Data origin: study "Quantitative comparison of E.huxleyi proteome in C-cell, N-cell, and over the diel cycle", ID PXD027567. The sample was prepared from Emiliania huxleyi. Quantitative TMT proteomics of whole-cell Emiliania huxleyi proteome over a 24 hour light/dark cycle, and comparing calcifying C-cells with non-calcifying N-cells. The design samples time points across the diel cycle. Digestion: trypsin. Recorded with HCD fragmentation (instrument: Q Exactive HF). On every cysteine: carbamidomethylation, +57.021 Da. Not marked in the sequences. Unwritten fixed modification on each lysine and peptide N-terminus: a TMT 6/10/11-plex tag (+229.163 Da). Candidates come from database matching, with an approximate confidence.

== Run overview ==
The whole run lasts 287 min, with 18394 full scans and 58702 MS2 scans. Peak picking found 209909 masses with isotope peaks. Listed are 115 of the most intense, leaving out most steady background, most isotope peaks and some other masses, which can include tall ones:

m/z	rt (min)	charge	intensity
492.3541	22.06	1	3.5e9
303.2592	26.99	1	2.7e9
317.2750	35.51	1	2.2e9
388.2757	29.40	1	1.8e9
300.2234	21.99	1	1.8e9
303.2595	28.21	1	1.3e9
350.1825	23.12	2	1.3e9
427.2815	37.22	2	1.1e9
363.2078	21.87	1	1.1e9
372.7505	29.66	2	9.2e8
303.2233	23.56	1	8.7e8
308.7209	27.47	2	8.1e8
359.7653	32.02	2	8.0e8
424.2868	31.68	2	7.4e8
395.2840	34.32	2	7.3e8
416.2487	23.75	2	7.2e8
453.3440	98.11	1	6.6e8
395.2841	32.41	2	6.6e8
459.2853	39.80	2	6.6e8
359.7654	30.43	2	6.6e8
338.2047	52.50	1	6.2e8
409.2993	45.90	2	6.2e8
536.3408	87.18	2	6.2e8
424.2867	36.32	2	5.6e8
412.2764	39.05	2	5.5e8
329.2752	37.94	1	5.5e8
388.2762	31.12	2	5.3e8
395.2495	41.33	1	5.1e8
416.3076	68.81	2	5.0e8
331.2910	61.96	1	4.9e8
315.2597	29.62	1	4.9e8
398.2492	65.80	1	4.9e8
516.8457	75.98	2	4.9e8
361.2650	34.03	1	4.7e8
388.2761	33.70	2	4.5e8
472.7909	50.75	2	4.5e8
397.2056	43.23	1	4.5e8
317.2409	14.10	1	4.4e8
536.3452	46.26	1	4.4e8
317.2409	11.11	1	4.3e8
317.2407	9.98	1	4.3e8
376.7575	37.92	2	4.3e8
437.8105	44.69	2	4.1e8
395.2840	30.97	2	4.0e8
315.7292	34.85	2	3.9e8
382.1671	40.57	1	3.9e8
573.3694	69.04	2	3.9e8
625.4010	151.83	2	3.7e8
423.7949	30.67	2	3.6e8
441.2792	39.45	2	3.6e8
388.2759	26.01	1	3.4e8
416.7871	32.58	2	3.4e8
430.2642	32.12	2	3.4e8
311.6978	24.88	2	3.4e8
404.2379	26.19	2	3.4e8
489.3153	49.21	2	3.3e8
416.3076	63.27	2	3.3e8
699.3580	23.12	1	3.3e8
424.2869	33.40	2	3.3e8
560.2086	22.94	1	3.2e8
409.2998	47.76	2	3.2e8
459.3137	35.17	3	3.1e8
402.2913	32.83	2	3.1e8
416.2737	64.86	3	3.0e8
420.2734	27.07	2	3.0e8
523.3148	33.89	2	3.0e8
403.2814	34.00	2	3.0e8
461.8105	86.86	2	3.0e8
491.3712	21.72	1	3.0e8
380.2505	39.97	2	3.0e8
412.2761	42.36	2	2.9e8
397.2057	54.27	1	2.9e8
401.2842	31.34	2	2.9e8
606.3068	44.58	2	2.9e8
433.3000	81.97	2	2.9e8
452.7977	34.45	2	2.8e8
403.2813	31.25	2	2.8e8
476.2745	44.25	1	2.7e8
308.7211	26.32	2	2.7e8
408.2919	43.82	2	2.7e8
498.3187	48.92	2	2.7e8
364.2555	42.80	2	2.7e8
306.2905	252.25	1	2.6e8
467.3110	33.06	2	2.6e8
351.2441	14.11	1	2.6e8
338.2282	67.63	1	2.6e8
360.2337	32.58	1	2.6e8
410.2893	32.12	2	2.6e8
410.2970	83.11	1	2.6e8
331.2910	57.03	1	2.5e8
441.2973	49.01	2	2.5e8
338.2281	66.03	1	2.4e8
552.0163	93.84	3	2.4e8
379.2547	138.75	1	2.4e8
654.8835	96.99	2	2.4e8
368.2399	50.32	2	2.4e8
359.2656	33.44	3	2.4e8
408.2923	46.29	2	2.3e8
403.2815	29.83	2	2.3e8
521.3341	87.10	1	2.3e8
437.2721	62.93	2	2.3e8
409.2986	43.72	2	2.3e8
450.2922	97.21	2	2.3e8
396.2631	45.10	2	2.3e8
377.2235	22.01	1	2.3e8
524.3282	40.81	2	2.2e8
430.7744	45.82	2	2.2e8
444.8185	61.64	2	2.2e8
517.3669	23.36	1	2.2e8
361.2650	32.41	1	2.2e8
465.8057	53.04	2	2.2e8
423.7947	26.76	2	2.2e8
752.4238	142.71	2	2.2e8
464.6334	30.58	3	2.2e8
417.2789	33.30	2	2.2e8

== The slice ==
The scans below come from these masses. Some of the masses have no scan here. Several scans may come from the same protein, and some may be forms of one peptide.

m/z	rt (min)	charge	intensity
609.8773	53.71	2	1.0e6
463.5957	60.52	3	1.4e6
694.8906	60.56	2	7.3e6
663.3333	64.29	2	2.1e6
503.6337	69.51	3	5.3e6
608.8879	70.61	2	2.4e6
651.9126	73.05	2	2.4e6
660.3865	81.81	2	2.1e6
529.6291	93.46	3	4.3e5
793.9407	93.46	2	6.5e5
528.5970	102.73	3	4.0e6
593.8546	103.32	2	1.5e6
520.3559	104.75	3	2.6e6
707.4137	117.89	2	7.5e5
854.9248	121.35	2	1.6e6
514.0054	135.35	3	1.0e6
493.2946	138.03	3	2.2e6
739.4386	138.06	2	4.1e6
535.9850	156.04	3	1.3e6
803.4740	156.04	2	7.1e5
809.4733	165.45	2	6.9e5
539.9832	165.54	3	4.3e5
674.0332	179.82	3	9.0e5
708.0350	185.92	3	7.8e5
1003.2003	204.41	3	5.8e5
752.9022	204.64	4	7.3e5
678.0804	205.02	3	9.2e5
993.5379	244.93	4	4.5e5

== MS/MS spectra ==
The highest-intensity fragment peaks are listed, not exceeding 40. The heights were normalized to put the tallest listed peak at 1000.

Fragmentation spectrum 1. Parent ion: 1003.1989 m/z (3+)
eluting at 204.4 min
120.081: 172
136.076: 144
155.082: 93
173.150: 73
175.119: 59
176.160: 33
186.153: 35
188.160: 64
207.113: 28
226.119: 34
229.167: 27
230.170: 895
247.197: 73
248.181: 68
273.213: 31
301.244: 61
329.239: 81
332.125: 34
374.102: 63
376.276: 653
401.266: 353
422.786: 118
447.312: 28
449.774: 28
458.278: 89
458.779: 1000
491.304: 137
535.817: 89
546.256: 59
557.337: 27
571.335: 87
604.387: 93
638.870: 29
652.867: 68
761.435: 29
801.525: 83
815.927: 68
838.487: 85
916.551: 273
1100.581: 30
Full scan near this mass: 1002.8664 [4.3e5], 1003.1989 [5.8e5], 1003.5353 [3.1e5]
Peptide: VKDDPGAYQM(ox)DLVFDSFIDK isolated at M+1
Match confidence: 99%
Source protein: ABM domain-containing protein (EMIHUDRAFT_442544, R1D5X6)
Interpreted peaks:
120.081: 172 imm. F
136.076: 144 imm. Y
155.082: 93 int(PG)
173.150: 73 ?
175.119: 59 ?
176.160: 33 ?
186.153: 35 ?
188.160: 64 ?
207.113: 28 ?
226.119: 34 int(PGA)
229.167: 27 ?
230.170: 895 cleaved tag
247.197: 73 ?
248.181: 68 ?
273.213: 31 ?
301.244: 61 a1
329.239: 81 b1
332.125: 34 ?
374.102: 63 ?
376.276: 653 y1
401.266: 353 b3^2
422.786: 118 ?
447.312: 28 ?
449.774: 28 b4-18^2
458.278: 89 ?
458.779: 1000 b4^2
491.304: 137 y2
535.817: 89 b6^2
546.256: 59 ?
557.337: 27 ?
571.335: 87 b7^2
604.387: 93 y3
638.870: 29 ?
652.867: 68 b8^2
761.435: 29 ?
801.525: 83 b3
815.927: 68 ?
838.487: 85 y5
916.551: 273 b4
1100.581: 30 y7

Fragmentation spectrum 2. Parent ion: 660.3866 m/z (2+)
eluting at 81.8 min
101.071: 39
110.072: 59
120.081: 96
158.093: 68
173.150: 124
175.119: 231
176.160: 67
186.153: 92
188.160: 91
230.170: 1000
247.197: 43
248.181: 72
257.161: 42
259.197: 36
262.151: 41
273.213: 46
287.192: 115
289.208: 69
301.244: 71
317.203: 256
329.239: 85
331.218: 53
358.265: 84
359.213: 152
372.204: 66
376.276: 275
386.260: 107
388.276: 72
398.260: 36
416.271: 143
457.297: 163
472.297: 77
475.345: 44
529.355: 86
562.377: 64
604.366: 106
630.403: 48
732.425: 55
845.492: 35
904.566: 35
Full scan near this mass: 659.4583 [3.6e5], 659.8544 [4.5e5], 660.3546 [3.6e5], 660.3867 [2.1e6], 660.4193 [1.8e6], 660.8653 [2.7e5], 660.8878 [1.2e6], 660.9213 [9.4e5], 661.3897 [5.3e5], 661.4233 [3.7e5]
Peptide: GVAFQQSVVR
Match confidence: 99%
Source protein: Pentapeptide repeat-containing protein (EMIHUDRAFT_194264, R1G137)
Interpreted peaks:
101.071: 39 imm. Q
110.072: 59 ?
120.081: 96 imm. F
158.093: 68 y1-17
173.150: 124 ?
175.119: 231 y1
176.160: 67 ?
186.153: 92 ?
188.160: 91 ?
230.170: 1000 cleaved tag
247.197: 43 ?
248.181: 72 ?
257.161: 42 y2-17
259.197: 36 a1
262.151: 41 ?
273.213: 46 ?
287.192: 115 b1
289.208: 69 ?
301.244: 71 ?
317.203: 256 ?
329.239: 85 ?
331.218: 53 ?
358.265: 84 a2
359.213: 152 ?
372.204: 66 ?
376.276: 275 ?
386.260: 107 b2
388.276: 72 ?
398.260: 36 ?
416.271: 143 ?
457.297: 163 b3
472.297: 77 ?
475.345: 44 ?
529.355: 86 ?
562.377: 64 ?
604.366: 106 b4
630.403: 48 ?
732.425: 55 b5
845.492: 35 ?
904.566: 35 ?

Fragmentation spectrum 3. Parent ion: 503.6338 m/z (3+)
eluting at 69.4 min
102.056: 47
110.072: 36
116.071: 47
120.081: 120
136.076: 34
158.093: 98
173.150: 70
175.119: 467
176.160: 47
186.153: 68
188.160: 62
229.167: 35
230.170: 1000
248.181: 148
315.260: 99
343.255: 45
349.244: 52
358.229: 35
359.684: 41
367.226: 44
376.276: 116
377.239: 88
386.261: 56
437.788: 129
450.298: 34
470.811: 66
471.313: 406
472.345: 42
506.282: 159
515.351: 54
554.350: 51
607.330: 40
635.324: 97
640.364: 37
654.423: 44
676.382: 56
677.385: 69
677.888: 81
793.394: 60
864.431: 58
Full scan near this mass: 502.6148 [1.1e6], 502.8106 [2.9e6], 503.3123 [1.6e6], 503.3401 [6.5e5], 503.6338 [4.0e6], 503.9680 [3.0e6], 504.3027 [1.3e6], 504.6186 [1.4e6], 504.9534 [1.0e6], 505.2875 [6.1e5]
Peptide: FEETGALKR
Match confidence: 99%
Source protein: ABM domain-containing protein (EMIHUDRAFT_442544, R1D5X6)
Interpreted peaks:
102.056: 47 imm. E
110.072: 36 ?
116.071: 47 ?
120.081: 120 imm. F
136.076: 34 ?
158.093: 98 y1-17
173.150: 70 ?
175.119: 467 y1
176.160: 47 ?
186.153: 68 ?
188.160: 62 ?
229.167: 35 ?
230.170: 1000 cleaved tag
248.181: 148 ?
315.260: 99 ?
343.255: 45 ?
349.244: 52 a1
358.229: 35 ?
359.684: 41 ?
367.226: 44 ?
376.276: 116 ?
377.239: 88 b1
386.261: 56 ?
437.788: 129 y6^2
450.298: 34 ?
470.811: 66 ?
471.313: 406 ?
472.345: 42 ?
506.282: 159 b2
515.351: 54 y2-17
554.350: 51 ?
607.330: 40 a3
635.324: 97 b3
640.364: 37 ?
654.423: 44 ?
676.382: 56 ?
677.385: 69 ?
677.888: 81 ?
793.394: 60 b5
864.431: 58 b6

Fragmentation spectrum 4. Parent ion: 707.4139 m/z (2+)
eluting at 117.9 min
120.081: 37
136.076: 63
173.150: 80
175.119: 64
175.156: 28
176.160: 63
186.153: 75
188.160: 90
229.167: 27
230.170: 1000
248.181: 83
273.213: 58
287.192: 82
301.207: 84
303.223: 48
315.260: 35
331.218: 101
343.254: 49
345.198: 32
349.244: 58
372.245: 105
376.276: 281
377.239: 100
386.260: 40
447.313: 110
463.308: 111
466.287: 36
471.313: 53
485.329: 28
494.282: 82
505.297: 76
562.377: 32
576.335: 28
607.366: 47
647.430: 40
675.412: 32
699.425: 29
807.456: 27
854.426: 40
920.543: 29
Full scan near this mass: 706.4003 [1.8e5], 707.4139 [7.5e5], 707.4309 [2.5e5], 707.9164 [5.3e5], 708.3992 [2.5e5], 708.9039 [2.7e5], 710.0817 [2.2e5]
Peptide: TYLCSIAK
Match confidence: 99%
Source protein: Pentapeptide repeat-containing protein (EMIHUDRAFT_194264, R1G137)
Interpreted peaks:
120.081: 37 ?
136.076: 63 imm. Y
173.150: 80 ?
175.119: 64 ?
175.156: 28 ?
176.160: 63 ?
186.153: 75 ?
188.160: 90 ?
229.167: 27 ?
230.170: 1000 cleaved tag
248.181: 83 ?
273.213: 58 ?
287.192: 82 ?
301.207: 84 ?
303.223: 48 a1
315.260: 35 ?
331.218: 101 b1
343.254: 49 ?
345.198: 32 ?
349.244: 58 ?
372.245: 105 ?
376.276: 281 y1
377.239: 100 ?
386.260: 40 ?
447.313: 110 y2
463.308: 111 ?
466.287: 36 a2
471.313: 53 ?
485.329: 28 ?
494.282: 82 b2
505.297: 76 ?
562.377: 32 ?
576.335: 28 ?
607.366: 47 b3
647.430: 40 y4
675.412: 32 ?
699.425: 29 ?
807.456: 27 y5
854.426: 40 b5
920.543: 29 y6

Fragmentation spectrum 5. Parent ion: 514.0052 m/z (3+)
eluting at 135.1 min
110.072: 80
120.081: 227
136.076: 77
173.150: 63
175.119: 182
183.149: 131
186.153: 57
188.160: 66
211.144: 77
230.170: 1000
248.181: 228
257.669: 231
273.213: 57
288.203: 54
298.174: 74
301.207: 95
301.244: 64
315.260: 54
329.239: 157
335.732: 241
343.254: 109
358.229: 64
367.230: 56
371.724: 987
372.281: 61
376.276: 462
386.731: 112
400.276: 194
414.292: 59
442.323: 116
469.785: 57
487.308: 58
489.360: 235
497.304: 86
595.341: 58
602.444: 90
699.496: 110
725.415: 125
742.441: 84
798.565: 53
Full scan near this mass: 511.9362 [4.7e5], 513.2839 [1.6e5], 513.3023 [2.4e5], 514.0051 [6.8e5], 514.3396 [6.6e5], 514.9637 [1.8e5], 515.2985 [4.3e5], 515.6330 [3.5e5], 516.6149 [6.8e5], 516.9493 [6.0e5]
Peptide: QRLDVPLLK
Match confidence: 99%
Source protein: NADH dehydrogenase subunit 11 (EHUX00137_LOCUS4732, A0A7S3RMI8)
Interpreted peaks:
110.072: 80 ?
120.081: 227 ?
136.076: 77 ?
173.150: 63 ?
175.119: 182 ?
183.149: 131 int(PL-28)
186.153: 57 ?
188.160: 66 ?
211.144: 77 int(PL)
230.170: 1000 cleaved tag
248.181: 228 ?
257.669: 231 b2^2
273.213: 57 ?
288.203: 54 ?
298.174: 74 ?
301.207: 95 ?
301.244: 64 ?
315.260: 54 ?
329.239: 157 ?
335.732: 241 ?
343.254: 109 ?
358.229: 64 b1
367.230: 56 ?
371.724: 987 b4^2
372.281: 61 ?
376.276: 462 y1
386.731: 112 ?
400.276: 194 ?
414.292: 59 ?
442.323: 116 ?
469.785: 57 b6^2
487.308: 58 ?
489.360: 235 y2
497.304: 86 b2-17
595.341: 58 ?
602.444: 90 y3
699.496: 110 y4
725.415: 125 b4-17
742.441: 84 b4
798.565: 53 y5

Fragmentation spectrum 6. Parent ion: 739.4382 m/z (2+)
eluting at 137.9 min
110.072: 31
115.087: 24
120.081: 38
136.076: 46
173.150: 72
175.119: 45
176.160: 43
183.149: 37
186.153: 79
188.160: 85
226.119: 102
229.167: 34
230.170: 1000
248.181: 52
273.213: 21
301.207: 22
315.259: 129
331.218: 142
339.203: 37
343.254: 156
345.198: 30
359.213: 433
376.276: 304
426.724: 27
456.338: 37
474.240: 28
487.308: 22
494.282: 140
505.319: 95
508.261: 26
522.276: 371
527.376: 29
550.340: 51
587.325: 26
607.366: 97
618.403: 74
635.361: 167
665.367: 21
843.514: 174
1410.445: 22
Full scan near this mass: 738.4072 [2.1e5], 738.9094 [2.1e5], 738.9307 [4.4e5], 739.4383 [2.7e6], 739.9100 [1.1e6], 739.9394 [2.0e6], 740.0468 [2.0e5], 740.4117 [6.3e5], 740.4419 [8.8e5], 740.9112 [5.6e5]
Peptide: EYLPQIEK
Match confidence: 99%
Source protein: ABM domain-containing protein (EMIHUDRAFT_442544, R1D5X6)
Interpreted peaks:
110.072: 31 ?
115.087: 24 ?
120.081: 38 ?
136.076: 46 imm. Y
173.150: 72 ?
175.119: 45 ?
176.160: 43 ?
183.149: 37 ?
186.153: 79 ?
188.160: 85 ?
226.119: 102 int(PQ)
229.167: 34 ?
230.170: 1000 cleaved tag
248.181: 52 ?
273.213: 21 ?
301.207: 22 ?
315.259: 129 ?
331.218: 142 a1
339.203: 37 int(LPQ)
343.254: 156 ?
345.198: 30 ?
359.213: 433 b1
376.276: 304 y1
426.724: 27 ?
456.338: 37 ?
474.240: 28 ?
487.308: 22 y2-18
494.282: 140 a2
505.319: 95 y2
508.261: 26 ?
522.276: 371 b2
527.376: 29 ?
550.340: 51 ?
587.325: 26 ?
607.366: 97 a3
618.403: 74 y3
635.361: 167 b3
665.367: 21 ?
843.514: 174 y5
1410.445: 22 ?

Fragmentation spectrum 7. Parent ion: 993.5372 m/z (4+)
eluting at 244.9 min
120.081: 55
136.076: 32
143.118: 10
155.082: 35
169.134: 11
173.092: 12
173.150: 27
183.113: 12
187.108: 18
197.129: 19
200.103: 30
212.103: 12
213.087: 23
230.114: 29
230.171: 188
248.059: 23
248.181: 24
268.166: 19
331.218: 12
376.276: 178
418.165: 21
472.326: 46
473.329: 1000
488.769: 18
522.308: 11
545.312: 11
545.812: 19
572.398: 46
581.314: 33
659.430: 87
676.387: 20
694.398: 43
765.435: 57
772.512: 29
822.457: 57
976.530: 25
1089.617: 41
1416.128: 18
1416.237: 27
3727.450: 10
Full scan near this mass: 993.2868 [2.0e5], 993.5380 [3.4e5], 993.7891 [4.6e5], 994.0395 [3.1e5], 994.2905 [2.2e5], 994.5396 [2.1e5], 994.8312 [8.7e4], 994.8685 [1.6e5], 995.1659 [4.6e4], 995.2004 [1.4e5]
Peptide: TYSLAGPGIYTQAELAQIVFDGIGDESTAISVPK isolated at M+1
Match confidence: 90%
Source protein: NADH dehydrogenase 1 alpha subcomplex (EMIHUDRAFT_438273, R1D1X4)
Interpreted peaks:
120.081: 55 imm. F
136.076: 32 imm. Y
143.118: 10 ?
155.082: 35 int(GP)
169.134: 11 int(VP-28)
173.092: 12 int(TA)
173.150: 27 ?
183.113: 12 ?
187.108: 18 int(SV)
197.129: 19 int(VP)
200.103: 30 int(QA)
212.103: 12 int(GPG)
213.087: 23 ?
230.114: 29 int(TQ)
230.171: 188 cleaved tag
248.059: 23 ?
248.181: 24 ?
268.166: 19 int(PGI)
331.218: 12 b1
376.276: 178 y1
418.165: 21 ?
472.326: 46 ?
473.329: 1000 y2
488.769: 18 ?
522.308: 11 ?
545.312: 11 ?
545.812: 19 ?
572.398: 46 y3
581.314: 33 b3
659.430: 87 y4
676.387: 20 b4-18
694.398: 43 b4
765.435: 57 b5
772.512: 29 y5
822.457: 57 b6
976.530: 25 b8
1089.617: 41 b9
1416.128: 18 ?
1416.237: 27 ?
3727.450: 10 ?

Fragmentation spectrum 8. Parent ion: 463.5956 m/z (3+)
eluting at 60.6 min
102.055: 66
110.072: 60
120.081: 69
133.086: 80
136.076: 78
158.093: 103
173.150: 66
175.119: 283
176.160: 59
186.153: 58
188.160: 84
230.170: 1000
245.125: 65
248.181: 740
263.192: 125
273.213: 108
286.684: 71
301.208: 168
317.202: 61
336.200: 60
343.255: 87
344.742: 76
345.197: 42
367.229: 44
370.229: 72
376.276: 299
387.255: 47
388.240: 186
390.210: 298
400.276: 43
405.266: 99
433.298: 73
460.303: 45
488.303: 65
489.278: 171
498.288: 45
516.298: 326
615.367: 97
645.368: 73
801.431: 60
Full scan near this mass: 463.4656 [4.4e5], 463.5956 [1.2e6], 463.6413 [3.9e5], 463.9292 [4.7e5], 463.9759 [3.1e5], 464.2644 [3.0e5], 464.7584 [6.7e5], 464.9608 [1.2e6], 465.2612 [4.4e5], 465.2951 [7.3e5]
Peptide: ASQVEGVVGASR
Match confidence: 99%
Source protein: ABM domain-containing protein (EMIHUDRAFT_442544, R1D5X6)
Interpreted peaks:
102.055: 66 imm. E
110.072: 60 ?
120.081: 69 ?
133.086: 80 ?
136.076: 78 ?
158.093: 103 y1-17
173.150: 66 ?
175.119: 283 y1
176.160: 59 ?
186.153: 58 ?
188.160: 84 ?
230.170: 1000 cleaved tag
245.125: 65 y2-17
248.181: 740 ?
263.192: 125 ?
273.213: 108 a1
286.684: 71 ?
301.208: 168 b1
317.202: 61 ?
336.200: 60 ?
343.255: 87 ?
344.742: 76 ?
345.197: 42 ?
367.229: 44 ?
370.229: 72 b2-18
376.276: 299 ?
387.255: 47 ?
388.240: 186 b2
390.210: 298 y4
400.276: 43 ?
405.266: 99 ?
433.298: 73 ?
460.303: 45 ?
488.303: 65 a3
489.278: 171 y5
498.288: 45 b3-18
516.298: 326 b3
615.367: 97 b4
645.368: 73 y7
801.431: 60 b6

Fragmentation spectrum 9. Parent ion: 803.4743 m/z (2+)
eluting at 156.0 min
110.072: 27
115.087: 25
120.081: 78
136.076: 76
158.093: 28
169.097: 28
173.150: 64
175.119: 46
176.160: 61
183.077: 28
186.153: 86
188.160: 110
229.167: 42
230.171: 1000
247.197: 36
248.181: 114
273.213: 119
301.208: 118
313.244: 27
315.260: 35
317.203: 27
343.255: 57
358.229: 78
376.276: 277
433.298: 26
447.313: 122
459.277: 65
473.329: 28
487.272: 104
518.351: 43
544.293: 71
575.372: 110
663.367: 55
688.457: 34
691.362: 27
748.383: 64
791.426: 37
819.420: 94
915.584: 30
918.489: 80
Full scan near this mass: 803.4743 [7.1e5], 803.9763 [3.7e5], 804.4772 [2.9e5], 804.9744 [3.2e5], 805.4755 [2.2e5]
Peptide: AGEGFGAVLGAAK
Match confidence: 99%
Source protein: NADH dehydrogenase subunit 11 (EHUX00137_LOCUS4732, A0A7S3RMI8)
Interpreted peaks:
110.072: 27 ?
115.087: 25 ?
120.081: 78 imm. F
136.076: 76 ?
158.093: 28 ?
169.097: 28 ?
173.150: 64 ?
175.119: 46 ?
176.160: 61 ?
183.077: 28 ?
186.153: 86 ?
188.160: 110 ?
229.167: 42 ?
230.171: 1000 cleaved tag
247.197: 36 ?
248.181: 114 ?
273.213: 119 a1
301.208: 118 b1
313.244: 27 ?
315.260: 35 ?
317.203: 27 ?
343.255: 57 ?
358.229: 78 b2
376.276: 277 y1
433.298: 26 ?
447.313: 122 y2
459.277: 65 a3
473.329: 28 ?
487.272: 104 b3
518.351: 43 y3
544.293: 71 b4
575.372: 110 y4
663.367: 55 a5
688.457: 34 y5
691.362: 27 b5
748.383: 64 b6
791.426: 37 a7
819.420: 94 b7
915.584: 30 y8
918.489: 80 b8

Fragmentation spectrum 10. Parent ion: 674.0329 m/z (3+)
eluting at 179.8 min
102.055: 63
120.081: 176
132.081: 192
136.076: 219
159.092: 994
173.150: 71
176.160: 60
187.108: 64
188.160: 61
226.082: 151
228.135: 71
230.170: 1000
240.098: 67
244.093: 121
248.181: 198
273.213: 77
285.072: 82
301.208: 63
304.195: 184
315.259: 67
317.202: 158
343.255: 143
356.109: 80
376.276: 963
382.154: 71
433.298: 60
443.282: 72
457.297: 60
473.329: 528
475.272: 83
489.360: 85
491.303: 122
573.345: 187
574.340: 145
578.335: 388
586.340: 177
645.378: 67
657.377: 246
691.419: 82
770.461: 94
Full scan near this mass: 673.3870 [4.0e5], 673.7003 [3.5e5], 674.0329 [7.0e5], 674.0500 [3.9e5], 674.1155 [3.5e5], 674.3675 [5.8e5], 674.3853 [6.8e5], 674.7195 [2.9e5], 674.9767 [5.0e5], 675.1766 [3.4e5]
Peptide: LNEAINEEWISDK isolated at M+1
Match confidence: 98%
Source protein: NADH dehydrogenase subunit 11 (EHUX00137_LOCUS4732, A0A7S3RMI8)
Interpreted peaks:
102.055: 63 imm. E
120.081: 176 ?
132.081: 192 ?
136.076: 219 ?
159.092: 994 imm. W
173.150: 71 ?
176.160: 60 ?
187.108: 64 ?
188.160: 61 ?
226.082: 151 int(NE-18)
228.135: 71 int(IN)
230.170: 1000 cleaved tag
240.098: 67 ?
244.093: 121 int(NE)
248.181: 198 ?
273.213: 77 ?
285.072: 82 ?
301.208: 63 ?
304.195: 184 ?
315.259: 67 a1
317.202: 158 ?
343.255: 143 b1
356.109: 80 ?
376.276: 963 y1
382.154: 71 ?
433.298: 60 ?
443.282: 72 ?
457.297: 60 b2
473.329: 528 ?
475.272: 83 ?
489.360: 85 ?
491.303: 122 y2
573.345: 187 ?
574.340: 145 ?
578.335: 388 y3
586.340: 177 b3
645.378: 67 ?
657.377: 246 b4
691.419: 82 y4
770.461: 94 b5

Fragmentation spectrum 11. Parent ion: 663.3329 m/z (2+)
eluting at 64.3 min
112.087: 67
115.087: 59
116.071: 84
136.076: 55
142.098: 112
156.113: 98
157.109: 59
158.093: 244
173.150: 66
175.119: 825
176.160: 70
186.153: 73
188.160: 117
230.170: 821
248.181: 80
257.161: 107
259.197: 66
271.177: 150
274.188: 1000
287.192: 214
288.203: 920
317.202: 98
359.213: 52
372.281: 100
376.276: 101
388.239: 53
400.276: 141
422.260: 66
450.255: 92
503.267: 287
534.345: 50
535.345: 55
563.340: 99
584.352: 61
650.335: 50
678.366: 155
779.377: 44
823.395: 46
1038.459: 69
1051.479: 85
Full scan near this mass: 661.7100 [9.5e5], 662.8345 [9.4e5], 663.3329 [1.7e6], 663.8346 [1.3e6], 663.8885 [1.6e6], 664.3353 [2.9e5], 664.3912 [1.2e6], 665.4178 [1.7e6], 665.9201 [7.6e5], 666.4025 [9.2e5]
Peptide: SADFEGSDLR
Match confidence: 99%
Source protein: Pentapeptide repeat-containing protein (EMIHUDRAFT_194264, R1G137)
Interpreted peaks:
112.087: 67 imm. R-17
115.087: 59 ?
116.071: 84 ?
136.076: 55 ?
142.098: 112 ?
156.113: 98 ?
157.109: 59 y1-18
158.093: 244 y1-17
173.150: 66 ?
175.119: 825 y1
176.160: 70 ?
186.153: 73 ?
188.160: 117 ?
230.170: 821 cleaved tag
248.181: 80 ?
257.161: 107 ?
259.197: 66 ?
271.177: 150 y2-17
274.188: 1000 ?
287.192: 214 ?
288.203: 920 y2
317.202: 98 b1
359.213: 52 ?
372.281: 100 ?
376.276: 101 ?
388.239: 53 b2
400.276: 141 ?
422.260: 66 ?
450.255: 92 ?
503.267: 287 b3
534.345: 50 ?
535.345: 55 ?
563.340: 99 ?
584.352: 61 ?
650.335: 50 b4
678.366: 155 ?
779.377: 44 b5
823.395: 46 y7
1038.459: 69 b8
1051.479: 85 ?

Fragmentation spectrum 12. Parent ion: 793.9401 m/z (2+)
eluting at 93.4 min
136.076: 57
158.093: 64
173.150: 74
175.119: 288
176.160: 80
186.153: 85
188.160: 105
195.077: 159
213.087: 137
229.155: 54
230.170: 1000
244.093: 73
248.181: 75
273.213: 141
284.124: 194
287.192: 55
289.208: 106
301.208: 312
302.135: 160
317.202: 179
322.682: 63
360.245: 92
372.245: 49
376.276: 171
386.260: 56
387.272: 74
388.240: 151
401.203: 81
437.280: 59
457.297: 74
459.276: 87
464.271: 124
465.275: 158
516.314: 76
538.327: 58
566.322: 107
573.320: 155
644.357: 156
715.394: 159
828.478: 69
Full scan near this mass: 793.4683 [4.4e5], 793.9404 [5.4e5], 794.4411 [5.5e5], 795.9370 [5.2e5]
Peptide: SAANAAINEELVR
Match confidence: 99%
Source protein: Uncharacterized protein (EHUX00137_LOCUS37688, A0A7S3TFJ5)
Interpreted peaks:
136.076: 57 ?
158.093: 64 y1-17
173.150: 74 ?
175.119: 288 y1
176.160: 80 ?
186.153: 85 ?
188.160: 105 ?
195.077: 159 ?
213.087: 137 ?
229.155: 54 ?
230.170: 1000 cleaved tag
244.093: 73 ?
248.181: 75 ?
273.213: 141 ?
284.124: 194 ?
287.192: 55 ?
289.208: 106 a1
301.208: 312 ?
302.135: 160 ?
317.202: 179 b1
322.682: 63 ?
360.245: 92 a2
372.245: 49 ?
376.276: 171 ?
386.260: 56 ?
387.272: 74 y3
388.240: 151 b2
401.203: 81 ?
437.280: 59 ?
457.297: 74 ?
459.276: 87 b3
464.271: 124 ?
465.275: 158 ?
516.314: 76 y4
538.327: 58 ?
566.322: 107 ?
573.320: 155 b4
644.357: 156 b5
715.394: 159 b6
828.478: 69 b7

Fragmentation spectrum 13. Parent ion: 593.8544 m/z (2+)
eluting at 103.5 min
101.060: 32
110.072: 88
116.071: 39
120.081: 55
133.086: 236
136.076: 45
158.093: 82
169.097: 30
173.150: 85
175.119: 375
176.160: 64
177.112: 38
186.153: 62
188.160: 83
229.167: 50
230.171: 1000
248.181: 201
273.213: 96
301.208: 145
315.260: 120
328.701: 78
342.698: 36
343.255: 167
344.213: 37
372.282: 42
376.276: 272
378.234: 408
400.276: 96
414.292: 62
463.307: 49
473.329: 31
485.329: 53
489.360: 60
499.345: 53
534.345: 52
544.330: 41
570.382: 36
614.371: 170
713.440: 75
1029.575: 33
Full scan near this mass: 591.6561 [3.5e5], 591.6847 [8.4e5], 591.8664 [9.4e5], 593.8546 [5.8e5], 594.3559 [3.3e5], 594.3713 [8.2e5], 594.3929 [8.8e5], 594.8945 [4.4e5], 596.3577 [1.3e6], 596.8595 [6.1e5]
Peptide: LAAEVIADR
Match confidence: 85%
Source protein: Amine oxidase (EMIHUDRAFT_74977, R1EKG3)
Interpreted peaks:
101.060: 32 ?
110.072: 88 ?
116.071: 39 ?
120.081: 55 ?
133.086: 236 ?
136.076: 45 ?
158.093: 82 y1-17
169.097: 30 ?
173.150: 85 ?
175.119: 375 y1
176.160: 64 ?
177.112: 38 ?
186.153: 62 ?
188.160: 83 ?
229.167: 50 ?
230.171: 1000 cleaved tag
248.181: 201 ?
273.213: 96 ?
301.208: 145 ?
315.260: 120 a1
328.701: 78 ?
342.698: 36 ?
343.255: 167 b1
344.213: 37 ?
372.282: 42 ?
376.276: 272 ?
378.234: 408 ?
400.276: 96 ?
414.292: 62 b2
463.307: 49 ?
473.329: 31 ?
485.329: 53 b3
489.360: 60 ?
499.345: 53 ?
534.345: 52 ?
544.330: 41 ?
570.382: 36 ?
614.371: 170 b4
713.440: 75 b5
1029.575: 33 ?

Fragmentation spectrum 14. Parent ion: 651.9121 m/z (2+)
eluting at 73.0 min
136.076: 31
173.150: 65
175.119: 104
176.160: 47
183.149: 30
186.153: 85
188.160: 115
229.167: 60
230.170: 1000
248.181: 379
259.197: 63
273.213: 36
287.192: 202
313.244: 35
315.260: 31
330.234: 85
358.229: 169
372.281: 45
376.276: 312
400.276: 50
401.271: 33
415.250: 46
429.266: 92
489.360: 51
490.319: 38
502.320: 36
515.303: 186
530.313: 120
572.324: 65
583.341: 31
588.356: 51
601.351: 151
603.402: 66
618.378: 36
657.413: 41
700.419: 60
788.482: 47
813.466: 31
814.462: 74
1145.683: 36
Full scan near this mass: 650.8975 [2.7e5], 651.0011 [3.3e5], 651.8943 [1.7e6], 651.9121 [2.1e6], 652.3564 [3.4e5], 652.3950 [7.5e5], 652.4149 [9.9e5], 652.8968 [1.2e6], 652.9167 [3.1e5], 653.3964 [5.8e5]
Peptide: GAATAVNLK
Match confidence: 99%
Source protein: NADH dehydrogenase subunit 11 (EHUX00137_LOCUS4732, A0A7S3RMI8)
Interpreted peaks:
136.076: 31 ?
173.150: 65 ?
175.119: 104 ?
176.160: 47 ?
183.149: 30 ?
186.153: 85 ?
188.160: 115 ?
229.167: 60 ?
230.170: 1000 cleaved tag
248.181: 379 ?
259.197: 63 a1
273.213: 36 ?
287.192: 202 b1
313.244: 35 ?
315.260: 31 ?
330.234: 85 a2
358.229: 169 b2
372.281: 45 ?
376.276: 312 y1
400.276: 50 ?
401.271: 33 a3
415.250: 46 ?
429.266: 92 b3
489.360: 51 y2
490.319: 38 ?
502.320: 36 a4
515.303: 186 ?
530.313: 120 b4
572.324: 65 ?
583.341: 31 b5-18
588.356: 51 ?
601.351: 151 b5
603.402: 66 y3
618.378: 36 ?
657.413: 41 ?
700.419: 60 b6
788.482: 47 ?
813.466: 31 ?
814.462: 74 b7
1145.683: 36 ?

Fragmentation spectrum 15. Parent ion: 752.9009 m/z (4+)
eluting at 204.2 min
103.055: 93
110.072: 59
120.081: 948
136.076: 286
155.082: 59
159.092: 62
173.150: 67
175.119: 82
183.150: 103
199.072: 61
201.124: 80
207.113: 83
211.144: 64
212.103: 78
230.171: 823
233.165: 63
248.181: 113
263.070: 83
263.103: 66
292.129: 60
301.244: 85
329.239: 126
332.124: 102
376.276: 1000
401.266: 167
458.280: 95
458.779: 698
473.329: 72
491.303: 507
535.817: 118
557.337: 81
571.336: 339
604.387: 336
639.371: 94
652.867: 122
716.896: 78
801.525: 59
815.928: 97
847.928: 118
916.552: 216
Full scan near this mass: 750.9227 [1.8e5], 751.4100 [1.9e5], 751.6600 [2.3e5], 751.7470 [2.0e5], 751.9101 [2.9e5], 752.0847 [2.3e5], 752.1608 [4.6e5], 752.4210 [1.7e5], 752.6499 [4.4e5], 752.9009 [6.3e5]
Peptide: VKDDPGAYQM(ox)DLVFDSFIDK isolated at M+2
Match confidence: 99%
Source protein: ABM domain-containing protein (EMIHUDRAFT_442544, R1D5X6)
Interpreted peaks:
103.055: 93 ?
110.072: 59 ?
120.081: 948 imm. F
136.076: 286 imm. Y
155.082: 59 int(PG)
159.092: 62 ?
173.150: 67 ?
175.119: 82 ?
183.150: 103 ?
199.072: 61 ?
201.124: 80 ?
207.113: 83 ?
211.144: 64 ?
212.103: 78 ?
230.171: 823 cleaved tag
233.165: 63 ?
248.181: 113 ?
263.070: 83 int(M(ox)D)
263.103: 66 int(FD)
292.129: 60 int(YQ)
301.244: 85 a1
329.239: 126 b1
332.124: 102 ?
376.276: 1000 y1
401.266: 167 b3^2
458.280: 95 ?
458.779: 698 b4^2
473.329: 72 ?
491.303: 507 y2
535.817: 118 b6^2
557.337: 81 ?
571.336: 339 b7^2
604.387: 336 y3
639.371: 94 ?
652.867: 122 b8^2
716.896: 78 b9^2
801.525: 59 b3
815.928: 97 ?
847.928: 118 b11^2
916.552: 216 b4

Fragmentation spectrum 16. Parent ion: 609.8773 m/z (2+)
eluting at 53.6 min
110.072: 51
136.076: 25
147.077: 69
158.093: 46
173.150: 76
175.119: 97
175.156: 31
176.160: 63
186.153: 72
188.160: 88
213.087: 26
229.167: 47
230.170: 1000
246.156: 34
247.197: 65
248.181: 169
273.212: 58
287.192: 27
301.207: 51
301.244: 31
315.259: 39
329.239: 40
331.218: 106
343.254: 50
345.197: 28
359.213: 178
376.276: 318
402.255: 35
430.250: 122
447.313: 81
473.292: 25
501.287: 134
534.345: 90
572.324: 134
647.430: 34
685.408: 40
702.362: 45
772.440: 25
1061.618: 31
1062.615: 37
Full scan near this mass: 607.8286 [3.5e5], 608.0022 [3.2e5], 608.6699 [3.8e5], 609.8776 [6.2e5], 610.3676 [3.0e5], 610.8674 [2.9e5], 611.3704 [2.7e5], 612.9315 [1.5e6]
Peptide: EAAALSAK
Match confidence: 99%
Source protein: Amine oxidase (EMIHUDRAFT_74977, R1EKG3)
Interpreted peaks:
110.072: 51 ?
136.076: 25 ?
147.077: 69 ?
158.093: 46 ?
173.150: 76 ?
175.119: 97 ?
175.156: 31 ?
176.160: 63 ?
186.153: 72 ?
188.160: 88 ?
213.087: 26 ?
229.167: 47 ?
230.170: 1000 cleaved tag
246.156: 34 ?
247.197: 65 ?
248.181: 169 ?
273.212: 58 ?
287.192: 27 ?
301.207: 51 ?
301.244: 31 ?
315.259: 39 ?
329.239: 40 ?
331.218: 106 a1
343.254: 50 ?
345.197: 28 ?
359.213: 178 b1
376.276: 318 y1
402.255: 35 a2
430.250: 122 b2
447.313: 81 y2
473.292: 25 a3
501.287: 134 b3
534.345: 90 y3
572.324: 134 b4
647.430: 34 y4
685.408: 40 b5
702.362: 45 ?
772.440: 25 b6
1061.618: 31 ?
1062.615: 37 ?

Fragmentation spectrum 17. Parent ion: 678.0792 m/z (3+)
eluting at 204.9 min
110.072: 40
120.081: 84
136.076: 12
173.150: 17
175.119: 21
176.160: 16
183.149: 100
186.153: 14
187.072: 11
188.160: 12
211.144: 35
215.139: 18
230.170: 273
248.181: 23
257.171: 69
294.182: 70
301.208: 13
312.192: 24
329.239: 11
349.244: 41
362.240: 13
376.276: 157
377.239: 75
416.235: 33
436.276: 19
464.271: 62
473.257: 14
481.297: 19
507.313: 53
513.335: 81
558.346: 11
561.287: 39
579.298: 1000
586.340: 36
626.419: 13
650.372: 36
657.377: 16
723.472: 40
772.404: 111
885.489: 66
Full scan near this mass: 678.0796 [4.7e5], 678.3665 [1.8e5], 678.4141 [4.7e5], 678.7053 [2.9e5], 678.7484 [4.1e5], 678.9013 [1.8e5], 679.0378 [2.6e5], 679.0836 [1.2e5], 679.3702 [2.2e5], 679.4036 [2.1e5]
Peptide: ADGLADLPITLPIHK
Match confidence: 99%
Source protein: NADH dehydrogenase subunit 11 (EHUX00137_LOCUS4732, A0A7S3RMI8)
Interpreted peaks:
110.072: 40 imm. H
120.081: 84 ?
136.076: 12 ?
173.150: 17 ?
175.119: 21 ?
176.160: 16 ?
183.149: 100 ?
186.153: 14 ?
187.072: 11 ?
188.160: 12 ?
211.144: 35 ?
215.139: 18 ?
230.170: 273 cleaved tag
248.181: 23 ?
257.171: 69 y2^2
294.182: 70 int(PIT-18)
301.208: 13 b1
312.192: 24 int(PIT)
329.239: 11 ?
349.244: 41 ?
362.240: 13 y4^2
376.276: 157 y1
377.239: 75 ?
416.235: 33 b2
436.276: 19 ?
464.271: 62 ?
473.257: 14 b3
481.297: 19 ?
507.313: 53 ?
513.335: 81 y2
558.346: 11 a4
561.287: 39 ?
579.298: 1000 ?
586.340: 36 b4
626.419: 13 y3
650.372: 36 ?
657.377: 16 b5
723.472: 40 y4
772.404: 111 b6
885.489: 66 b7

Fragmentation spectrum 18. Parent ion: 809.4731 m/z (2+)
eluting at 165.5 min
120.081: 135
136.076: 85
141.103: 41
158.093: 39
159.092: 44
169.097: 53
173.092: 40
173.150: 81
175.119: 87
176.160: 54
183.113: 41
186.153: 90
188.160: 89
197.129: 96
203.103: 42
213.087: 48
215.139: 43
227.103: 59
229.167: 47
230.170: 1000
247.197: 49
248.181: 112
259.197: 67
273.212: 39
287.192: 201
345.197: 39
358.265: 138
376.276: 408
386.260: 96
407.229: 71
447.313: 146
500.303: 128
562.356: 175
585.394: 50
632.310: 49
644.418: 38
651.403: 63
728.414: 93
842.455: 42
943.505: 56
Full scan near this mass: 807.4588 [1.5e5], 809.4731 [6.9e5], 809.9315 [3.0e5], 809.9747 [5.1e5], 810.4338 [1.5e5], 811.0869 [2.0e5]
Peptide: GVNLDNTIWK
Match confidence: 99%
Source protein: Pentapeptide repeat-containing protein (EMIHUDRAFT_194264, R1G137)
Interpreted peaks:
120.081: 135 ?
136.076: 85 ?
141.103: 41 ?
158.093: 39 ?
159.092: 44 imm. W
169.097: 53 ?
173.092: 40 ?
173.150: 81 ?
175.119: 87 ?
176.160: 54 ?
183.113: 41 ?
186.153: 90 ?
188.160: 89 ?
197.129: 96 ?
203.103: 42 ?
213.087: 48 ?
215.139: 43 ?
227.103: 59 ?
229.167: 47 ?
230.170: 1000 cleaved tag
247.197: 49 ?
248.181: 112 ?
259.197: 67 a1
273.212: 39 ?
287.192: 201 b1
345.197: 39 ?
358.265: 138 a2
376.276: 408 y1
386.260: 96 b2
407.229: 71 ?
447.313: 146 ?
500.303: 128 b3
562.356: 175 y2
585.394: 50 ?
632.310: 49 ?
644.418: 38 ?
651.403: 63 ?
728.414: 93 b5
842.455: 42 b6
943.505: 56 b7

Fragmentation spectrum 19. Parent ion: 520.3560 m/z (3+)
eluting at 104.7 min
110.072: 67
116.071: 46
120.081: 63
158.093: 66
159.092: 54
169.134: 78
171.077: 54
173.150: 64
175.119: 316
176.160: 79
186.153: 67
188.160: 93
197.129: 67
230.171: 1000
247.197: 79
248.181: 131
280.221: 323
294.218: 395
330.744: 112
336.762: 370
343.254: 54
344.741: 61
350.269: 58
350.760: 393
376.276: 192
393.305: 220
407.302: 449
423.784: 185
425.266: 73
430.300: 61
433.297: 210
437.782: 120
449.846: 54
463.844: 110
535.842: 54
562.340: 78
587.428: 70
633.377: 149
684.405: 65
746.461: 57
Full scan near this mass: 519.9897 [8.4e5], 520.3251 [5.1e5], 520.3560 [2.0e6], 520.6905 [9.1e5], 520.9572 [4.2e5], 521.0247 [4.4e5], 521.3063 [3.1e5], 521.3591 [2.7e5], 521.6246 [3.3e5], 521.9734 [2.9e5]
Peptide: no peptide assigned

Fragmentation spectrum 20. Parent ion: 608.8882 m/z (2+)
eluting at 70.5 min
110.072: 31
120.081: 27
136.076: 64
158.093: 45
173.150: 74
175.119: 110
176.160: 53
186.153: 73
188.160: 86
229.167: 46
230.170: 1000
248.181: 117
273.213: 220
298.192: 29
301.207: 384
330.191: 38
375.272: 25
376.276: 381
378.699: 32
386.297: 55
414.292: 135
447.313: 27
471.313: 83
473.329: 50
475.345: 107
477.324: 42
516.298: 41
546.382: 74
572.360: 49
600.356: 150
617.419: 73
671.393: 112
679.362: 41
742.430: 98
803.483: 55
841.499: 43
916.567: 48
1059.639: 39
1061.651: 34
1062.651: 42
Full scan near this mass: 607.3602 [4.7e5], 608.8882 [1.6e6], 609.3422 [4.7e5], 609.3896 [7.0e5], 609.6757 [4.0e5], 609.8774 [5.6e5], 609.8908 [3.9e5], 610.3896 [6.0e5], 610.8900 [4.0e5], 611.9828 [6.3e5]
Peptide: ALGEAAVK
Match confidence: 99%
Source protein: NADH dehydrogenase 1 alpha subcomplex (EMIHUDRAFT_438273, R1D1X4)
Interpreted peaks:
110.072: 31 ?
120.081: 27 ?
136.076: 64 ?
158.093: 45 ?
173.150: 74 ?
175.119: 110 ?
176.160: 53 ?
186.153: 73 ?
188.160: 86 ?
229.167: 46 ?
230.170: 1000 cleaved tag
248.181: 117 ?
273.213: 220 a1
298.192: 29 ?
301.207: 384 b1
330.191: 38 ?
375.272: 25 ?
376.276: 381 y1
378.699: 32 ?
386.297: 55 a2
414.292: 135 b2
447.313: 27 ?
471.313: 83 b3
473.329: 50 ?
475.345: 107 y2
477.324: 42 ?
516.298: 41 ?
546.382: 74 y3
572.360: 49 a4
600.356: 150 b4
617.419: 73 y4
671.393: 112 b5
679.362: 41 ?
742.430: 98 b6
803.483: 55 y6
841.499: 43 b7
916.567: 48 y7
1059.639: 39 ?
1061.651: 34 ?
1062.651: 42 ?

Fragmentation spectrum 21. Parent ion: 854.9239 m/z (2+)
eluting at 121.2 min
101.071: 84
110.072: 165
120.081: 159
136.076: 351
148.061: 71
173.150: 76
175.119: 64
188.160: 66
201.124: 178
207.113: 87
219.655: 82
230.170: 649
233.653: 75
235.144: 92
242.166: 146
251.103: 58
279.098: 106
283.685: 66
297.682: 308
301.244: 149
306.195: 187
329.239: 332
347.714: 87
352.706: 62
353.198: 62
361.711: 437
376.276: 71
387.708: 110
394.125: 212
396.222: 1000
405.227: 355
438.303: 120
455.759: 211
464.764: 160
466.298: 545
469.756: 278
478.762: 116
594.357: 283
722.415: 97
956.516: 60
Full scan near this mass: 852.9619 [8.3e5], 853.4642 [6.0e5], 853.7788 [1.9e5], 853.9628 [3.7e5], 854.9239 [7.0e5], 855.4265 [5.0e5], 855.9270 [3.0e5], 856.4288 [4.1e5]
Peptide: VHQQSFVYDDIE
Match confidence: 90%
Source protein: ABM domain-containing protein (EMIHUDRAFT_442544, R1D5X6)
Interpreted peaks:
101.071: 84 imm. Q
110.072: 165 imm. H
120.081: 159 imm. F
136.076: 351 imm. Y
148.061: 71 y1
173.150: 76 ?
175.119: 64 ?
188.160: 66 ?
201.124: 178 ?
207.113: 87 ?
219.655: 82 ?
230.170: 649 cleaved tag
233.653: 75 ?
235.144: 92 ?
242.166: 146 ?
251.103: 58 ?
279.098: 106 ?
283.685: 66 ?
297.682: 308 ?
301.244: 149 a1
306.195: 187 ?
329.239: 332 b1
347.714: 87 ?
352.706: 62 ?
353.198: 62 ?
361.711: 437 ?
376.276: 71 ?
387.708: 110 ?
394.125: 212 int(YDD)
396.222: 1000 ?
405.227: 355 ?
438.303: 120 a2
455.759: 211 ?
464.764: 160 ?
466.298: 545 b2
469.756: 278 b6-18^2
478.762: 116 b6^2
594.357: 283 b3
722.415: 97 b4
956.516: 60 b6

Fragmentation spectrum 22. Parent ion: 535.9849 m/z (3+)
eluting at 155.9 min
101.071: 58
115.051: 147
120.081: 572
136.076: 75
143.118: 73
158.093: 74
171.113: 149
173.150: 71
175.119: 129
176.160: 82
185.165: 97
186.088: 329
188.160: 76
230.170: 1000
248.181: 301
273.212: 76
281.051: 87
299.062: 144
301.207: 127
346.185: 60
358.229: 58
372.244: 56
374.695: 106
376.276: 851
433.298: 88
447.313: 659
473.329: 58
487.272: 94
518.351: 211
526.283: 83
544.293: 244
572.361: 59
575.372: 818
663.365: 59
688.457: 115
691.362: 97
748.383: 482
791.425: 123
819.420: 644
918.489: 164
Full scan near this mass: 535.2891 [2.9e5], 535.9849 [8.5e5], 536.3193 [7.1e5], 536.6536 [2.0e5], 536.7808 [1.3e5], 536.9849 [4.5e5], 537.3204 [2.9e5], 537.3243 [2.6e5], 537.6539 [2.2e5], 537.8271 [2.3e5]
Same neutral mass as scan 9, in a different charge state and at about the same time. The peaks in common include that scan's b6, b7, b8, y1, y2, y3, y4 and y5.
Peptide: AGEGFGAVLGAAK
Match confidence: 99%
Source protein: NADH dehydrogenase subunit 11 (EHUX00137_LOCUS4732, A0A7S3RMI8)
Interpreted peaks:
101.071: 58 ?
115.051: 147 ?
120.081: 572 imm. F
136.076: 75 ?
143.118: 73 int(AV-28)
158.093: 74 ?
171.113: 149 int(AV)
173.150: 71 ?
175.119: 129 ?
176.160: 82 ?
185.165: 97 ?
186.088: 329 ?
188.160: 76 ?
230.170: 1000 cleaved tag
248.181: 301 ?
273.212: 76 a1
281.051: 87 ?
299.062: 144 ?
301.207: 127 b1
346.185: 60 ?
358.229: 58 b2
372.244: 56 ?
374.695: 106 ?
376.276: 851 y1
433.298: 88 ?
447.313: 659 y2
473.329: 58 ?
487.272: 94 b3
518.351: 211 y3
526.283: 83 b4-18
544.293: 244 b4
572.361: 59 ?
575.372: 818 y4
663.365: 59 a5
688.457: 115 y5
691.362: 97 b5
748.383: 482 b6
791.425: 123 a7
819.420: 644 b7
918.489: 164 b8

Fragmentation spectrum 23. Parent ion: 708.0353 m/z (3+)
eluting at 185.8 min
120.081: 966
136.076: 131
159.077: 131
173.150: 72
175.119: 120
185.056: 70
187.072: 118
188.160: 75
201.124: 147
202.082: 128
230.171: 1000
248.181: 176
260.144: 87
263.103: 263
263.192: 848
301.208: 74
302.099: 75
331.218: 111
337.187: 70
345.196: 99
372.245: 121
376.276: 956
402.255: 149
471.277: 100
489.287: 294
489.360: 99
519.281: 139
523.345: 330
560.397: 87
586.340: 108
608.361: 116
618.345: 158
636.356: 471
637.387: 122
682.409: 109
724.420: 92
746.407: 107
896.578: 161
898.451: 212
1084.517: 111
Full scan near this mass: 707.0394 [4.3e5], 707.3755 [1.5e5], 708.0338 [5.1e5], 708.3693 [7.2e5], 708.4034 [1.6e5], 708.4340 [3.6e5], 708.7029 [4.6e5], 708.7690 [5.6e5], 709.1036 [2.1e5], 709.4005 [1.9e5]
Peptide: TASFFDADLSNSNFK
Match confidence: 99%
Source protein: Pentapeptide repeat-containing protein (EMIHUDRAFT_194264, R1G137)
Interpreted peaks:
120.081: 966 imm. F
136.076: 131 ?
159.077: 131 int(AS)
173.150: 72 ?
175.119: 120 ?
185.056: 70 ?
187.072: 118 int(DA)
188.160: 75 ?
201.124: 147 int(LS)
202.082: 128 int(SN)
230.171: 1000 cleaved tag
248.181: 176 ?
260.144: 87 ?
263.103: 263 int(FD)
263.192: 848 ?
301.208: 74 ?
302.099: 75 int(DAD)
331.218: 111 b1
337.187: 70 ?
345.196: 99 ?
372.245: 121 ?
376.276: 956 y1
402.255: 149 b2
471.277: 100 b3-18
489.287: 294 b3
489.360: 99 ?
519.281: 139 ?
523.345: 330 y2
560.397: 87 ?
586.340: 108 ?
608.361: 116 a4
618.345: 158 b4-18
636.356: 471 b4
637.387: 122 y3
682.409: 109 ?
724.420: 92 y4
746.407: 107 ?
896.578: 161 ?
898.451: 212 b6
1084.517: 111 b8

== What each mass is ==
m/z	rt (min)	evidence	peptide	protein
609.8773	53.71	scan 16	EAAALSAK	Amine oxidase (R1EKG3)
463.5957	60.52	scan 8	ASQVEGVVGASR	ABM domain-containing protein (R1D5X6)
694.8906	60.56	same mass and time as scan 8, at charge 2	ASQVEGVVGASR	ABM domain-containing protein (R1D5X6)
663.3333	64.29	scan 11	SADFEGSDLR	Pentapeptide repeat-containing protein (R1G137)
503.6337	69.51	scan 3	FEETGALKR	ABM domain-containing protein (R1D5X6)
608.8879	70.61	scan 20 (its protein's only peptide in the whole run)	ALGEAAVK	NADH dehydrogenase 1 alpha subcomplex (R1D1X4) (rests on one peptide)
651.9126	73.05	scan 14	GAATAVNLK	NADH dehydrogenase subunit 11 (A0A7S3RMI8)
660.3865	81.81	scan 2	GVAFQQSVVR	Pentapeptide repeat-containing protein (R1G137)
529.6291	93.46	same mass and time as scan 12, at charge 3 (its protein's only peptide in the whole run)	SAANAAINEELVR	Uncharacterized protein (A0A7S3TFJ5) (rests on one peptide)
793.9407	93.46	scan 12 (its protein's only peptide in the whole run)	SAANAAINEELVR	Uncharacterized protein (A0A7S3TFJ5) (rests on one peptide)
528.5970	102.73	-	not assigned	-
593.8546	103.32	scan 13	LAAEVIADR	Amine oxidase (R1EKG3)
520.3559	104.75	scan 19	not assigned	-
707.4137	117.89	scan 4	TYLCSIAK	Pentapeptide repeat-containing protein (R1G137)
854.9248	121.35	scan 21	VHQQSFVYDDIE	ABM domain-containing protein (R1D5X6)
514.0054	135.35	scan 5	QRLDVPLLK	NADH dehydrogenase subunit 11 (A0A7S3RMI8)
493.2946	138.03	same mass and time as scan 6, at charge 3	EYLPQIEK	ABM domain-containing protein (R1D5X6)
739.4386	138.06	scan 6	EYLPQIEK	ABM domain-containing protein (R1D5X6)
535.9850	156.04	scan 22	AGEGFGAVLGAAK	NADH dehydrogenase subunit 11 (A0A7S3RMI8)
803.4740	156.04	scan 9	AGEGFGAVLGAAK	NADH dehydrogenase subunit 11 (A0A7S3RMI8)
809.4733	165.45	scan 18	GVNLDNTIWK	Pentapeptide repeat-containing protein (R1G137)
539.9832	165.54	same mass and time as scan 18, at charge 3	GVNLDNTIWK	Pentapeptide repeat-containing protein (R1G137)
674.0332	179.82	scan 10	LNEAINEEWISDK isolated at M+1	NADH dehydrogenase subunit 11 (A0A7S3RMI8)
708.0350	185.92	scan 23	TASFFDADLSNSNFK	Pentapeptide repeat-containing protein (R1G137)
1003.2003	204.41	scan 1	VKDDPGAYQM(ox)DLVFDSFIDK isolated at M+1	ABM domain-containing protein (R1D5X6)
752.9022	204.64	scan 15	VKDDPGAYQM(ox)DLVFDSFIDK isolated at M+2	ABM domain-containing protein (R1D5X6)
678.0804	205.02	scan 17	ADGLADLPITLPIHK	NADH dehydrogenase subunit 11 (A0A7S3RMI8)
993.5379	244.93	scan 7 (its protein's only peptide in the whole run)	TYSLAGPGIYTQAELAQIVFDGIGDESTAISVPK isolated at M+1	NADH dehydrogenase 1 alpha subcomplex (R1D1X4) (rests on one peptide)

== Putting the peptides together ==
- Scans 1, 3, 6, 8, 15 and 21: 5 peptides of ABM domain-containing protein (EMIHUDRAFT_442544, R1D5X6). These scans cover residues 55-86, 101-109, 123-130 and 137-148 of its 148 residues.
- Scans 2, 4, 11, 18 and 23: 5 peptides of Pentapeptide repeat-containing protein (EMIHUDRAFT_194264, R1G137). These scans cover residues 132-141, 147-181 and 241-248 of its 283 residues.
- Scans 5, 9, 10, 14, 17 and 22: 5 peptides of NADH dehydrogenase subunit 11 (EHUX00137_LOCUS4732, A0A7S3RMI8). These scans cover residues 36-59, 319-331, 342-350 and 494-506 of its 749 residues.
- Scans 7 and 20: 2 peptides of NADH dehydrogenase 1 alpha subcomplex (EMIHUDRAFT_438273, R1D1X4). These scans cover residues 156-163 and 234-267 of its 347 residues.
- Scans 13 and 16: 2 peptides of Amine oxidase (EMIHUDRAFT_74977, R1EKG3). These scans cover residues 42-49 and 529-537 of its 594 residues.